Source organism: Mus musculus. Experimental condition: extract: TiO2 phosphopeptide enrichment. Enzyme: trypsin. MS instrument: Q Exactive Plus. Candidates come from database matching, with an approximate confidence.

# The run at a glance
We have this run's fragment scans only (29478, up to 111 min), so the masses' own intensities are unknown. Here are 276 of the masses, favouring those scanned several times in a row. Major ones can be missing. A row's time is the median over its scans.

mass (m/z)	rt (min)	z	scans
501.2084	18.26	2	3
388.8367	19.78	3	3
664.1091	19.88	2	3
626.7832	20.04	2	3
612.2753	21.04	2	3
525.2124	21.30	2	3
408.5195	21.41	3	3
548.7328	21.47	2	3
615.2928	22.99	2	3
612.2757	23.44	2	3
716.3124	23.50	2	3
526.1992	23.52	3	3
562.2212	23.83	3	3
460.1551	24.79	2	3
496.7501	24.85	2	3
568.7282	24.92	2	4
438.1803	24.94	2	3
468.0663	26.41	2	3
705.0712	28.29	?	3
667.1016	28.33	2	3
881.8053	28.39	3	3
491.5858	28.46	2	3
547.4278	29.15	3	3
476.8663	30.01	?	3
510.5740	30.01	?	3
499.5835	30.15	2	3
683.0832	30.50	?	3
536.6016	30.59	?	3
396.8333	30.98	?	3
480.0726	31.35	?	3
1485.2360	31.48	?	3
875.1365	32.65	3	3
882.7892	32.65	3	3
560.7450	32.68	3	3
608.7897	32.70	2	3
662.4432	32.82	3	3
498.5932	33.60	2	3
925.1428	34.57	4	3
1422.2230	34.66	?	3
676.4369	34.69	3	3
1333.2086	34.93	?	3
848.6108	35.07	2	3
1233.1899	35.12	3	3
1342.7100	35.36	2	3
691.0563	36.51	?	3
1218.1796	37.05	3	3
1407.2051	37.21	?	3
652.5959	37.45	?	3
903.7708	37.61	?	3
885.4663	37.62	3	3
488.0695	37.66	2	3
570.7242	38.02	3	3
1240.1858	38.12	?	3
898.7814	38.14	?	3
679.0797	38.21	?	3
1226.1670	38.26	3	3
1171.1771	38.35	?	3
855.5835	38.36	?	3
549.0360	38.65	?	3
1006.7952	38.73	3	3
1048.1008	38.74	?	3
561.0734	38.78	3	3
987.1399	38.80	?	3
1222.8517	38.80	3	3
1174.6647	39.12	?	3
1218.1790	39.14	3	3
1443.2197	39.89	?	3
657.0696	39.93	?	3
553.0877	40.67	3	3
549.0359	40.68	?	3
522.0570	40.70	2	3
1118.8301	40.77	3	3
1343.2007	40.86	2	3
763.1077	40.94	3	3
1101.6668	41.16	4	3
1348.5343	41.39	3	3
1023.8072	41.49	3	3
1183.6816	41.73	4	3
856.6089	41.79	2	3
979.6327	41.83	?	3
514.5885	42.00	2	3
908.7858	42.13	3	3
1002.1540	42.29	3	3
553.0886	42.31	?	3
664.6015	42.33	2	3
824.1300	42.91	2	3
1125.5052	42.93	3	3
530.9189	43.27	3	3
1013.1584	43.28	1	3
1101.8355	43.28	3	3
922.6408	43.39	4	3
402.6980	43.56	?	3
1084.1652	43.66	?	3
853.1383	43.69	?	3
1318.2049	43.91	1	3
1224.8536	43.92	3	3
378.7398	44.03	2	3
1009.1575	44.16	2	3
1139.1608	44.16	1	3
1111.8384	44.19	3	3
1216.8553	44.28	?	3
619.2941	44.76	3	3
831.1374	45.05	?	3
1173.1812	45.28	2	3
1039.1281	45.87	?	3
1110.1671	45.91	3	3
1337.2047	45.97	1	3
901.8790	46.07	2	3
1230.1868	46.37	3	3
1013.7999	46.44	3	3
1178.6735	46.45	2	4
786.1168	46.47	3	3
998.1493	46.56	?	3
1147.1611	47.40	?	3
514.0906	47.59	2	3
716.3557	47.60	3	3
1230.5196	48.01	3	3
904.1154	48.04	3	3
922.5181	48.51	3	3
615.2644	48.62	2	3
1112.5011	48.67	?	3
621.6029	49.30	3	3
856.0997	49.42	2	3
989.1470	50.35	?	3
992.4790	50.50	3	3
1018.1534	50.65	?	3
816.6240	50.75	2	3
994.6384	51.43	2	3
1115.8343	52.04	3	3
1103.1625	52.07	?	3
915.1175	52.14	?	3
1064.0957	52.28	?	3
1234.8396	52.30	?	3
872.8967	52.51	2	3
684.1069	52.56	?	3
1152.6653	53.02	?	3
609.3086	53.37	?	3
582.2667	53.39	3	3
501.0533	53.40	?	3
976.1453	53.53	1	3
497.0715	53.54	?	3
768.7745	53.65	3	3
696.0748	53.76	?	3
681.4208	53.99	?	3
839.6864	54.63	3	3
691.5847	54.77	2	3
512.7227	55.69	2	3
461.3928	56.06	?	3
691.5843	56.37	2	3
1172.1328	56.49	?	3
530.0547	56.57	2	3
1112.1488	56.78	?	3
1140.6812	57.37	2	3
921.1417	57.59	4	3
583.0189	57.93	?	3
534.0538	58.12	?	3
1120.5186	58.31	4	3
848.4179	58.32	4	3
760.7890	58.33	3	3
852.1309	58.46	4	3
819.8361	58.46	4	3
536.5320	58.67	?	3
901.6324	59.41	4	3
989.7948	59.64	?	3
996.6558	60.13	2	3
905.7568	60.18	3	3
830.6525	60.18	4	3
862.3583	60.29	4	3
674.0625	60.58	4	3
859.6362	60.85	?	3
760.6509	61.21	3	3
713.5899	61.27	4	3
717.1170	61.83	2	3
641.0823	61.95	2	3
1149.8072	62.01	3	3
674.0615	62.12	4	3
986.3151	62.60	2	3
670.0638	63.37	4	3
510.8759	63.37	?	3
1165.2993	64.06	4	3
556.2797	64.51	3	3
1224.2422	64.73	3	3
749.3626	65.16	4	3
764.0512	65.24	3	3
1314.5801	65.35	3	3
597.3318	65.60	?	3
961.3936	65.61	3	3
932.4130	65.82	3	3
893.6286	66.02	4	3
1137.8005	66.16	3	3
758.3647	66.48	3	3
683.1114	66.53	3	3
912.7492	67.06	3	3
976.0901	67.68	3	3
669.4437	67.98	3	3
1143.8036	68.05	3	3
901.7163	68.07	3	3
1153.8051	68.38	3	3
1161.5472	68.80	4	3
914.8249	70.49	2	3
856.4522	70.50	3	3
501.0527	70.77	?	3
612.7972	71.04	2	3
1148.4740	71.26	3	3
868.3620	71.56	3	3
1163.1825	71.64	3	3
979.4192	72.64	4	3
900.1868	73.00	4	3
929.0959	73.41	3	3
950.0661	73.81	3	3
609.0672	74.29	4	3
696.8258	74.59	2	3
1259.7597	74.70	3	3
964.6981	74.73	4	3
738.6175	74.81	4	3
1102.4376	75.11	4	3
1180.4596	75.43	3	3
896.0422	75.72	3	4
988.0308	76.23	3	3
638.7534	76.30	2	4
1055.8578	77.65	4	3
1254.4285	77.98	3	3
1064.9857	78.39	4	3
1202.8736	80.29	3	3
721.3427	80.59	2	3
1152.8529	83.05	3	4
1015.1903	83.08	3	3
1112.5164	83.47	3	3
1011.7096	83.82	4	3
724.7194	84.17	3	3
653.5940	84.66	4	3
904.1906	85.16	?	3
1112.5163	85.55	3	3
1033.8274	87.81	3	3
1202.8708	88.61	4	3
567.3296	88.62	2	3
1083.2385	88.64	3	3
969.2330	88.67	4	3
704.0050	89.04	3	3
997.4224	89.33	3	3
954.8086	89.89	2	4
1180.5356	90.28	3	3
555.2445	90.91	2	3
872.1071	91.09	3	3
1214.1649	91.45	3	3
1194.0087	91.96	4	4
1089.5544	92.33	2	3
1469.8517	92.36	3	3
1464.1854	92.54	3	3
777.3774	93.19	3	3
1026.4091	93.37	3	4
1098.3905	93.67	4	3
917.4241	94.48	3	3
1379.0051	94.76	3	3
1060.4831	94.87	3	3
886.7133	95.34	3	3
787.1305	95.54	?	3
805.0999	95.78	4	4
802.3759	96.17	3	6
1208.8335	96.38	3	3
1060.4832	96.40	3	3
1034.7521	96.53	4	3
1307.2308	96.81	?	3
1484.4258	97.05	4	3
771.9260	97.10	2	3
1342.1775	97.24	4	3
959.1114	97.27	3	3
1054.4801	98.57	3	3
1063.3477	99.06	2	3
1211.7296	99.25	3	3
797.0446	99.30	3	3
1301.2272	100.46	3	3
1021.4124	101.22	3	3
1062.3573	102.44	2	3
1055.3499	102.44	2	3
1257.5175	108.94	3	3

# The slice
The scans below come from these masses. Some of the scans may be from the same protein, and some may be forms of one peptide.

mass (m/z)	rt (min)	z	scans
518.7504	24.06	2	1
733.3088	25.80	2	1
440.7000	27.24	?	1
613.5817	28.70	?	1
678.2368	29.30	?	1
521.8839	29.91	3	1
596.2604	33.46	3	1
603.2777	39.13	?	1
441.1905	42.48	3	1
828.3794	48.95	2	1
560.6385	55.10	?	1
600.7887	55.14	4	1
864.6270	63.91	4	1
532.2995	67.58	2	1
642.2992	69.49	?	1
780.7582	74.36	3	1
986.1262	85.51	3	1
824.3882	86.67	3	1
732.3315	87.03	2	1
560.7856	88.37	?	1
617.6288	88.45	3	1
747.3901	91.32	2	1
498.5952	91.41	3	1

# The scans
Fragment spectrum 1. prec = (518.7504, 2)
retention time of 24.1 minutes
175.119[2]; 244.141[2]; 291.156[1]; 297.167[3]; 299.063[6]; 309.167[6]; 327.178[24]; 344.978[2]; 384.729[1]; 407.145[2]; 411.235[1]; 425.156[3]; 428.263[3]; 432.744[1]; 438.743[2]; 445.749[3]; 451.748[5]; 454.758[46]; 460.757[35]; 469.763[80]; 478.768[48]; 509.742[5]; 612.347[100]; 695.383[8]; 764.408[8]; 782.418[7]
Best hit: RST(ph)PSGPVR 0.98
Protein: RNA binding motif protein, X-linked-like-1 (Rbmxl1, Q91VM5)
Interpreted peaks: y6 612.347; precursor-H3PO4^2 469.763; b3-H3PO4 327.178; b8-H3PO4 764.408; y7-H3PO4 695.383; y8-H3PO4 782.418; precursor-H2O^2 509.742; b3 425.156; y4 428.263; y1 175.119; b3-H2O 407.145; b2 244.141; y4-NH3 411.235

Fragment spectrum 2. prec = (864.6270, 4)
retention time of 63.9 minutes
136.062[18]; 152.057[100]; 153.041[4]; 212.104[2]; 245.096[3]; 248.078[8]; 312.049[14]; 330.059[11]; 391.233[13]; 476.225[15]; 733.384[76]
Best hit: no confident match

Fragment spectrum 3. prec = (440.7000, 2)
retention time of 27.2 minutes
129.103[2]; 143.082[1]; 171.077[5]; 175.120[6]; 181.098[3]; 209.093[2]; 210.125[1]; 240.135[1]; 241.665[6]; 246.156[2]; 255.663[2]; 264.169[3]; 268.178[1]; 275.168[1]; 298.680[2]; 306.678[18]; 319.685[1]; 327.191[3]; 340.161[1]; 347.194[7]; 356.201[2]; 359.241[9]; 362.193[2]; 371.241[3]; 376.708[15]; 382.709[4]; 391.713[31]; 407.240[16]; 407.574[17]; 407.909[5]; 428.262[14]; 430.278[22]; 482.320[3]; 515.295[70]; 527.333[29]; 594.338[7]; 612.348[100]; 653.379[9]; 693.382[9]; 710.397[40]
Relative to scan 1, the neutral mass is about 156.10 Da lighter. Shared peaks include that scan's y1, y4 and y6.
Best hit: ST(ph)PSGPVR 0.50; else S(ph)TPSGPVR 0.50
Protein: RNA binding motif protein, X-linked-like-1 (Rbmxl1, Q91VM5)
Interpreted peaks under the best match: y6 612.348; y5 515.295; precursor-H3PO4^2 391.713; y6^2 306.678; y4 428.262; y6-H2O 594.338; y1 175.120; b2-H3PO4 171.077; y3 371.241

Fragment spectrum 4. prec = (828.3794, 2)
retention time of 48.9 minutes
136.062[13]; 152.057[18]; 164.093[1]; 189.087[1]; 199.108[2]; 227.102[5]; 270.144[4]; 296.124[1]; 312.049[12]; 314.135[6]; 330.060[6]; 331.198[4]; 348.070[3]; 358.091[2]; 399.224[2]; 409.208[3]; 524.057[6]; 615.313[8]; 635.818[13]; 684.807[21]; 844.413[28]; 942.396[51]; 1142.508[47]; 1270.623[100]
Best hit: TSVPESIASAGTGS(ph)PSK 0.75; else TSVPESIASAGT(ph)GSPSK 0.10
Protein: LIM and calponin homology domains-containing protein 1 (Limch1, Q3UH68)
Interpreted peaks under the best match: y14-H3PO4 1270.623; y10 942.396; y12 1142.508; y10-H3PO4 844.413; y14^2 684.807; y14-H3PO4^2 635.818; y7-H3PO4 615.313; int PES 314.135; int PE 227.102; y3 331.198; b3-H2O 270.144; int PE-CO 199.108; b2 189.087; int PES-H2O 296.124

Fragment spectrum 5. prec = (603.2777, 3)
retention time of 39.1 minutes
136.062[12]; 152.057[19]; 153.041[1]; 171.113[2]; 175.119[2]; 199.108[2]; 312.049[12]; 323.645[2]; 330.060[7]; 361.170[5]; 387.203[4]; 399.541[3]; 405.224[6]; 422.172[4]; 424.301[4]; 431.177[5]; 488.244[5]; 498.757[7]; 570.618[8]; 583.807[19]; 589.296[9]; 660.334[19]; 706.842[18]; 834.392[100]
Best hit: TPVAS(ph)THSISSATTPDR 0.60; else TPVAST(ph)HSISSATTPDR 0.20; else TPVASTHS(ph)ISSATTPDR 0.15
Protein: MAP/microtubule affinity-regulating kinase 3 (Mark3, Q03141)
Interpreted peaks under the best match: y8 834.392; y6 660.334; y14-H3PO4^2 706.842; y5 589.296; precursor-H3PO4^3 570.618; y4 488.244; b8^2 431.177; int SATT 361.170; y3 387.203; b8-H2O^2 422.172; b2 199.108; y1 175.119; a2 171.113

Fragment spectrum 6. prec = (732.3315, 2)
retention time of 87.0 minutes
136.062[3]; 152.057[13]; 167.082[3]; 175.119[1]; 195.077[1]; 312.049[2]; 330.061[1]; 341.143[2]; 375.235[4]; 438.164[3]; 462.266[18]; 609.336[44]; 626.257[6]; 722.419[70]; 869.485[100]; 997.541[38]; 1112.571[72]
Best hit: SS(ph)PDQFLFSSLR 0.70; else S(ph)SPDQFLFSSLR 0.30
Protein: Ribosomal protein S6 kinase delta-1 (Rps6kc1, Q8BLK9)
Interpreted peaks under the best match: y7 869.485; y9 1112.571; y6 722.419; y5 609.336; y8 997.541; y4 462.266; y3 375.235; int PDQ 341.143; y1 175.119

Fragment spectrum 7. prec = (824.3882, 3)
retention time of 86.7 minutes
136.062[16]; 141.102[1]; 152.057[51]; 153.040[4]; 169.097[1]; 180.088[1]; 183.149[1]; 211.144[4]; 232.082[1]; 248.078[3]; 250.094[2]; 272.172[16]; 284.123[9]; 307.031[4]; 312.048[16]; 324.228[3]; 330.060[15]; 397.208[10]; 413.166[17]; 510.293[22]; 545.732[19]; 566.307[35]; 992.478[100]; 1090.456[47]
Best hit: ADPLILQAFPGEEPAEEPQS(ph)PR 0.90
Protein: Rho GTPase-activating protein 11A (Arhgap11a, Q80Y19)
Interpreted peaks: y9-H3PO4 992.478; y9 1090.456; y5-H3PO4 566.307; b5 510.293; y9^2 545.732; int PGEE 413.166; y2 272.172; b4 397.208; b3 284.123; int PL 211.144; int PLI 324.228; int PL-CO 183.149; int PA 169.097; int PA-CO 141.102

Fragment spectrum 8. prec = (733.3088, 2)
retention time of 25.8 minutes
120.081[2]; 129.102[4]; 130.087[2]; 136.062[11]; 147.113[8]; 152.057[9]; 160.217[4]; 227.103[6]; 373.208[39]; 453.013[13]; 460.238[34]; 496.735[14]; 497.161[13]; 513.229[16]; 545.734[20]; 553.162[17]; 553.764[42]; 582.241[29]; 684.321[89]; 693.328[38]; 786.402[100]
Best hit: FNGGHS(ph)PTQSPEK 0.99
Protein: CD2-associated protein (Cd2ap, Q9JLQ0)
Interpreted peaks: y7 786.402; precursor-H3PO4^2 684.321; y11-H3PO4^2 553.764; y3 373.208; y4 460.238; b6-H3PO4 582.241; y9^2 545.734; b5 513.229; y1 147.113; int PE 227.103; y1-H2O 129.102; imm F 120.081; y1-NH3 130.087

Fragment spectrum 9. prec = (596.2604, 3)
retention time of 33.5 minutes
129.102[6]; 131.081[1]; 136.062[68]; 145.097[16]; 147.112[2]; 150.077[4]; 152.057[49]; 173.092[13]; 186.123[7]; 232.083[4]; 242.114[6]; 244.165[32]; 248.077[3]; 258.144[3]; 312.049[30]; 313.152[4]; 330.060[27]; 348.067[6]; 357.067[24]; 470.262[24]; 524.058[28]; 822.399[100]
Best hit: TAS(ph)AVAGKTPDAS(ph)PEPK 0.55; else TASAVAGKT(ph)PDAS(ph)PEPK 0.30
Protein: 26S proteasome non-ATPase regulatory subunit 1 (Psmd1, Q3TXS7)
Interpreted peaks under the best match: y8-H3PO4 822.399; y2 244.165; y4 470.262; a2 145.097; b2 173.092; int GK 186.123; y1-H2O 129.102; b3-H3PO4 242.114; b4-H3PO4 313.152; y1 147.112

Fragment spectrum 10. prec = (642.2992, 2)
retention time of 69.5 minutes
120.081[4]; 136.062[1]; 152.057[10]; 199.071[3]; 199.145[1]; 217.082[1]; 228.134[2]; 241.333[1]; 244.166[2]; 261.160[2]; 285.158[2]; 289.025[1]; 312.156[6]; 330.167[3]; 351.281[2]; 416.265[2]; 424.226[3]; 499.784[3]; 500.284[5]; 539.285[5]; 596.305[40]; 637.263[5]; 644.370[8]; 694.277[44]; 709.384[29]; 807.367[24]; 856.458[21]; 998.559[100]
Best hit: ESLFLGPES(ph)PK 0.99
Protein: Protein TASOR 2 (Tasor2, Q5DTT3)
Interpreted peaks: y6 694.277; y6-H3PO4 596.305; y7-H3PO4 709.384; y7 807.367; y8-H3PO4 856.458; b3-H2O 312.156; y5 637.263; y5-H3PO4 539.285; imm F 120.081; b2-H2O 199.071; b3 330.167; y2 244.166; int LF 261.160; b2 217.082

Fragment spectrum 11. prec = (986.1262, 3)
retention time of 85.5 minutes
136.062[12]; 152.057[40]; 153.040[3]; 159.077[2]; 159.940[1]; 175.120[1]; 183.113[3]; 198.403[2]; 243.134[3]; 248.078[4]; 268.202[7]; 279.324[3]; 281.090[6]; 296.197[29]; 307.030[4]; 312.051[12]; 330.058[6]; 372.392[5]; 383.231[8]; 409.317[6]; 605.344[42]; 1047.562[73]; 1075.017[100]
Best hit: S(ph)LLSAQQYQEMEGNLHQLSNPLGYR 0.90
Protein: Prickle-like protein 2 (Prickle2, Q80Y24)
Interpreted peaks: y18^2 1075.017; y9 1047.562; y5 605.344; b3-H3PO4 296.197; b4-H3PO4 383.231; b2 281.090; b2-H3PO4 183.113; int SA 159.077; y1 175.120

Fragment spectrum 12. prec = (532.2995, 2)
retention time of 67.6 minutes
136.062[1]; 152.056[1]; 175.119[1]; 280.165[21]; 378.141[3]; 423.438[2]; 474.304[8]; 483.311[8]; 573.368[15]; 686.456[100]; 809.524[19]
Best hit: S(ph)PILVTVVR 0.99
Protein: Protein TASOR 2 (Tasor2, Q5DTT3)
Interpreted peaks: y6 686.456; b3-H3PO4 280.165; y5 573.368; precursor-H3PO4^2 483.311; y4 474.304; b3 378.141; y1 175.119

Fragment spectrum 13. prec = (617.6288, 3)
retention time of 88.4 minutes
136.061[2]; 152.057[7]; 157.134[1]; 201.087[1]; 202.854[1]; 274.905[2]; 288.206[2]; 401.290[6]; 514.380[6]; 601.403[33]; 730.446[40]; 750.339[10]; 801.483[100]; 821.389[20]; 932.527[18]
Best hit: GPS(ph)PETGAAAMAESIIIR 0.80; else GPSPET(ph)GAAAMAESIIIR 0.10
Protein: Nuclear protein localization protein 4 homolog (Nploc4, A0A991EQV5)
Interpreted peaks under the best match: y7 801.483; y6 730.446; y5 601.403; b10-H3PO4 821.389; y8 932.527; b9-H3PO4 750.339; y3 401.290; y4 514.380; y2 288.206; int AE 201.087

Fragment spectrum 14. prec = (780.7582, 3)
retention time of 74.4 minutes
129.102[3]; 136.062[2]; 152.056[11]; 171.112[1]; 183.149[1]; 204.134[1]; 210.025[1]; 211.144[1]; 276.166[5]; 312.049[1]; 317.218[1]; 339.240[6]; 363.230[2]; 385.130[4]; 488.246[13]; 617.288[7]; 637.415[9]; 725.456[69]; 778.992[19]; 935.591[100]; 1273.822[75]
Best hit: IGSGNSTS(ph)PSVPLKPLPPLTLGK 0.75; else IGSGNS(ph)TSPSVPLKPLPPLTLGK 0.05; else IGS(ph)GNSTSPSVPLKPLPPLTLGK 0.05
Protein: Integrator complex subunit 12 (Ints12, Q9D168)
Interpreted peaks under the best match: y9 935.591; y12 1273.822; y7 725.456; y15^2 778.992; y12^2 637.415; b7 617.288; int PLK 339.240; y1-H2O 129.102; y7^2 363.230; int PL-CO 183.149; int PL 211.144; y2 204.134; b2 171.112; y3 317.218

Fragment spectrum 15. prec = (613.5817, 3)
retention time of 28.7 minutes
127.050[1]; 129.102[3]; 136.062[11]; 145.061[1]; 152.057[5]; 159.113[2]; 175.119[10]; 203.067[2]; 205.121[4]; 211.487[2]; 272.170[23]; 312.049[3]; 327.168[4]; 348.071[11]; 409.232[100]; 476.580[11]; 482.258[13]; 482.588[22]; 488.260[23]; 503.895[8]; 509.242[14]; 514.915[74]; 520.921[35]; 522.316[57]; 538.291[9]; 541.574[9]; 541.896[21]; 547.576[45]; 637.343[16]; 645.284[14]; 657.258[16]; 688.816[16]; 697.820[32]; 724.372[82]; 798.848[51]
Best hit: GSSDGRGS(ph)DSESDLPHR 0.55; else GSSDGRGSDS(ph)ESDLPHR 0.25; else GSS(ph)DGRGSDSESDLPHR 0.10
Protein: LIM and calponin homology domains-containing protein 1 (Limch1, Q3UH68)
Interpreted peaks under the best match: y3 409.232; y6 724.372; y4 522.316; y15-H3PO4^2 798.848; y13-H3PO4^2 697.820; y5 637.343; y1 175.119; y3^2 205.121; int SD 203.067; b2 145.061; b2-H2O 127.050

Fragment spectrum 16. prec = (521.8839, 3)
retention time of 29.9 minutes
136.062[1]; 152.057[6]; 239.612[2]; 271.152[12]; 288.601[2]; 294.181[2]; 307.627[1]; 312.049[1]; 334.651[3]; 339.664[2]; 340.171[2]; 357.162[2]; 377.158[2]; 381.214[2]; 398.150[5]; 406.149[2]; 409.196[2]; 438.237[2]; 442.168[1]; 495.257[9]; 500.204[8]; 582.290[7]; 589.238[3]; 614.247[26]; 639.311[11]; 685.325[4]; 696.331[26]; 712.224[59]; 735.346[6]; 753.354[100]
Best hit: RNS(ph)C(cam)NVGGGSGGSFK 0.99
Protein: 7SK snRNA methylphosphate capping enzyme (Mepce, Q8K3A9)
Interpreted peaks: y9 753.354; b5 712.224; y8 696.331; b5-H3PO4 614.247; b2 271.152; y7 639.311; y5 495.257; b4-H3PO4 500.204; y6 582.290; y9-H2O 735.346; b6^2 406.149; b3-H3PO4 340.171; y4 438.237; y2 294.181; y3 381.214; b6-H3PO4^2 357.162; y8-H2O^2 339.664; b5-H3PO4^2 307.627

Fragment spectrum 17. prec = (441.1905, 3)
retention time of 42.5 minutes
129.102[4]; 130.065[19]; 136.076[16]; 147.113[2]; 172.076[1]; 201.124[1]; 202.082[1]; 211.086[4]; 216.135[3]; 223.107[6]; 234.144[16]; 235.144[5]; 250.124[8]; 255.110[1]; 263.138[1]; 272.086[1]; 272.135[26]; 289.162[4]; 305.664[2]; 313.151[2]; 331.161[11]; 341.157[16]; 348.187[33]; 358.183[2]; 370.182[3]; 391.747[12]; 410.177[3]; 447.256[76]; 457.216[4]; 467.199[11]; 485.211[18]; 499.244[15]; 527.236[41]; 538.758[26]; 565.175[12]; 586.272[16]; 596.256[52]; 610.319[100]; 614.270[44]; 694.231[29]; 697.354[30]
Best hit: RDS(ph)WSYVNSK 0.99
Protein: Integrin alpha-4 (Itga4, Q00651)
Interpreted peaks: y5 610.319; y4 447.256; b5-H3PO4 614.270; b4-H3PO4 527.236; y3 348.187; y6 697.354; b5-H2O 694.231; b2 272.135; imm Y 136.076; b3-H3PO4 341.157; y2 234.144; y3-NH3 331.161; int YV-CO 235.144; y1-H2O 129.102; y2-H2O 216.135; y1 147.113; y5^2 305.664; int YV 263.138; b2-NH3 255.110; int NS 202.082

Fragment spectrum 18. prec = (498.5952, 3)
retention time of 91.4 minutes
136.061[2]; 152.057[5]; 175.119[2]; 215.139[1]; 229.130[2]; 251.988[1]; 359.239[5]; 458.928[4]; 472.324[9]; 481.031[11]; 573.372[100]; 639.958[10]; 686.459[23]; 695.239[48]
Best hit: T(ph)PSSQNLLTLLAR 0.45; else TPS(ph)SQNLLTLLAR 0.30; else TPSS(ph)QNLLTLLAR 0.25
Protein: Serine/threonine-protein kinase ULK1 (Ulk1, O70405)
Interpreted peaks under the best match: y5 573.372; b6 695.239; y6 686.459; y4 472.324; y3 359.239; y1 175.119; y2-NH3 229.130; int LT 215.139

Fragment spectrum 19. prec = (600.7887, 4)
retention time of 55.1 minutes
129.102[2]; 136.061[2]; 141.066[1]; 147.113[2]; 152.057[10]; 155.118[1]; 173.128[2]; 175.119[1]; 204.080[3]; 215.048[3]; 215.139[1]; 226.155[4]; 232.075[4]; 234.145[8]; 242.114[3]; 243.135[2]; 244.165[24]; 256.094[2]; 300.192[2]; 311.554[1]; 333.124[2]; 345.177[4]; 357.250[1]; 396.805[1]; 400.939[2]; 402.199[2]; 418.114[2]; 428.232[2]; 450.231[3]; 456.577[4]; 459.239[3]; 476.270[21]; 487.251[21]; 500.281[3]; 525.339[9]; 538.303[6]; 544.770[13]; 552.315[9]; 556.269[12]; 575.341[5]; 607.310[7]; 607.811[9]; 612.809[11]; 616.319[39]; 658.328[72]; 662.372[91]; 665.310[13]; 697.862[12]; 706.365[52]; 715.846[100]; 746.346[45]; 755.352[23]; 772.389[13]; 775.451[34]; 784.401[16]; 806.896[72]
Best hit: GRLPNNS(ph)SRPST(ph)PTISVLESK 0.25; else GRLPNNSS(ph)RPST(ph)PTISVLESK 0.20; else GRLPNNSSRPS(ph)T(ph)PTISVLESK 0.15; else GRLPNNS(ph)SRPS(ph)TPTISVLESK 0.10
Protein: Histone-lysine N-methyltransferase EZH2 (Ezh2, Q61188), if the peptide is right
Interpreted peaks under the best match: y6 662.372; y7 775.451; y4 476.270; b12-H3PO4^2 665.310; y2 234.145; b5 538.303; y5 575.341; y3-H2O 345.177; y4-NH3 459.239; y1-H2O 129.102; int ISV 300.192; y1 147.113

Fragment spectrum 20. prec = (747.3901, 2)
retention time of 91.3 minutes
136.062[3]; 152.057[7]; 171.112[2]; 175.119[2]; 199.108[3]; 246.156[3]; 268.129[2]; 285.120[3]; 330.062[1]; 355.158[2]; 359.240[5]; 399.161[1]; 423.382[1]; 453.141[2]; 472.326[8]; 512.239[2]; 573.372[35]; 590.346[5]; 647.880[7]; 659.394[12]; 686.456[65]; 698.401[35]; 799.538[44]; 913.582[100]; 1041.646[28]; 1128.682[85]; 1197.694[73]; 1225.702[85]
Best hit: TPS(ph)SQNLLTLLAR 0.90; else TPSS(ph)QNLLTLLAR 0.05
Protein: Serine/threonine-protein kinase ULK1 (Ulk1, O70405)
Interpreted peaks under the best match: y8 913.582; y10 1128.682; y11-H3PO4 1197.694; y6 686.456; y7 799.538; y5 573.372; precursor-H3PO4^2 698.401; y9 1041.646; y4 472.326; y12-H3PO4^2 647.880; y3 359.240; y2 246.156; b2 199.108; b4-H3PO4 355.158; b4 453.141; a2 171.112; b3-H3PO4 268.129; y1 175.119

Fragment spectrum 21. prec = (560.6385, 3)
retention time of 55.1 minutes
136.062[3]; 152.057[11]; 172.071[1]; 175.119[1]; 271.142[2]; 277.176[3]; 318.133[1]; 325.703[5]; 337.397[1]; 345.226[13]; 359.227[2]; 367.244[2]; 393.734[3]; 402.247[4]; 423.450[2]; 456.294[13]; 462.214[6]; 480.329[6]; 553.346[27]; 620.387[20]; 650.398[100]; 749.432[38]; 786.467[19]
Best hit: RPLIAS(ph)PSQPPPALR 0.95
Protein: E3 ubiquitin-protein ligase UHRF1 (Uhrf1, Q8VDF2)
Interpreted peaks: y6 650.398; y5 553.346; b6-H3PO4 620.387; y4 456.294; b4 480.329; y6^2 325.703; y5^2 277.176; b3 367.244; b7-H3PO4^2 359.227; y1 175.119

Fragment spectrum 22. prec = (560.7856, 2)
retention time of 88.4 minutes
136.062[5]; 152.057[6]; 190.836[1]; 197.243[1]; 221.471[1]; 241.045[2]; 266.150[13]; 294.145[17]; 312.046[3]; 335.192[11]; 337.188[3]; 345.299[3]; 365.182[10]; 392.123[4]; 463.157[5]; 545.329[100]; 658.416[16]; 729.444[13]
Best hit: (pyro)-QS(ph)LALPLSTK 0.90
Protein: E3 ubiquitin-protein ligase UHRF1 (Uhrf1, Q8VDF2)
Interpreted peaks: y5 545.329; b3-H3PO4 294.145; y6 658.416; y7 729.444; y3 335.192; b4-H3PO4 365.182; b4 463.157; b3 392.123

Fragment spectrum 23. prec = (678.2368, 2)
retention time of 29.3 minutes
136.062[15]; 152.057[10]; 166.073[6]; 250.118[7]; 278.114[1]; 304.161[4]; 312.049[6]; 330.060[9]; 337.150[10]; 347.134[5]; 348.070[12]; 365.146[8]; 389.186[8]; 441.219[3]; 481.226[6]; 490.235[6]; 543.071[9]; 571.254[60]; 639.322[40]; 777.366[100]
Best hit: (pyro)-QS(ph)PSSS(ph)PTHER 0.70; else (pyro)-QS(ph)PSS(ph)SPTHER 0.15; else (pyro)-QSPS(ph)SS(ph)PTHER 0.05; else (pyro)-QS(ph)PS(ph)SSPTHER 0.05
Protein: Choline-phosphate cytidylyltransferase A (Pcyt1a, P49586)
Interpreted peaks under the best match: y5 639.322; b4-H3PO4 365.146; y9-H3PO4^2 490.235; y2 304.161; y3 441.219; b3-H3PO4 278.114

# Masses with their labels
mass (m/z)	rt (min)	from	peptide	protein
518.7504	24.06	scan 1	RST(ph)PSGPVR	Rbmxl1
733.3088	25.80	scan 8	FNGGHS(ph)PTQSPEK	Cd2ap
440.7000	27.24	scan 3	ST(ph)PSGPVR (site uncertain)	Rbmxl1
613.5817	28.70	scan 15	GSSDGRGS(ph)DSESDLPHR (site uncertain)	Limch1
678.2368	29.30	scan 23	(pyro)-QS(ph)PSSS(ph)PTHER (site uncertain)	Pcyt1a
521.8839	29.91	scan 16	RNS(ph)C(cam)NVGGGSGGSFK	Mepce
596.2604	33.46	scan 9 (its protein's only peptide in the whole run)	TAS(ph)AVAGKTPDAS(ph)PEPK (site uncertain)	Psmd1 (rests on one peptide)
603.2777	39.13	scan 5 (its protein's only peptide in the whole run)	TPVAS(ph)THSISSATTPDR (site uncertain)	Mark3 (rests on one peptide)
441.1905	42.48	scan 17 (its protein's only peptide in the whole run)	RDS(ph)WSYVNSK	Itga4 (rests on one peptide)
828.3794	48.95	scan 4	TSVPESIASAGTGS(ph)PSK (site uncertain)	Limch1
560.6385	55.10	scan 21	RPLIAS(ph)PSQPPPALR	Uhrf1
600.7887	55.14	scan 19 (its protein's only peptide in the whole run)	GRLPNNS(ph)SRPST(ph)PTISVLESK (only a guess)	Ezh2, if the peptide is right (rests on one peptide)
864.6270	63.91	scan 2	unlabelled	-
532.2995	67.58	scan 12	S(ph)PILVTVVR	Tasor2
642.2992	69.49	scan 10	ESLFLGPES(ph)PK	Tasor2
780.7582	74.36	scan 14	IGSGNSTS(ph)PSVPLKPLPPLTLGK (site uncertain)	Ints12
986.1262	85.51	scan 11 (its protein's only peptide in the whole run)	S(ph)LLSAQQYQEMEGNLHQLSNPLGYR	Prickle2 (rests on one peptide)
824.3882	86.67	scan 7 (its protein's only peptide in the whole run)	ADPLILQAFPGEEPAEEPQS(ph)PR	Arhgap11a (rests on one peptide)
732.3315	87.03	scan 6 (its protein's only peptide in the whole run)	SS(ph)PDQFLFSSLR (site uncertain)	Rps6kc1 (rests on one peptide)
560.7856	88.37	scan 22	(pyro)-QS(ph)LALPLSTK	Uhrf1
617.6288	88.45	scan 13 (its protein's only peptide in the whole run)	GPS(ph)PETGAAAMAESIIIR (site uncertain)	Nploc4 (rests on one peptide)
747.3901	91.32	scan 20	TPS(ph)SQNLLTLLAR (site uncertain)	Ulk1
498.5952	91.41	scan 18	T(ph)PSSQNLLTLLAR (site uncertain)	Ulk1

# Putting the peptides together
- Scans 1 and 3: 2 peptides of RNA binding motif protein, X-linked-like-1 (Rbmxl1, Q91VM5). These scans cover residues 161-169 of its 388 residues.
- Scans 4 and 15: 2 peptides of LIM and calponin homology domains-containing protein 1 (Limch1, Q3UH68). These scans cover residues 224-240 and 510-526 of its 1057 residues.
- Scans 10 and 12: 2 peptides of Protein TASOR 2 (Tasor2, Q5DTT3). These scans cover residues 1422-1432 and 1990-1998 of its 2382 residues.
- Scans 21 and 22: 2 peptides of E3 ubiquitin-protein ligase UHRF1 (Uhrf1, Q8VDF2). These scans cover residues 75-84 and 284-298 of its 782 residues.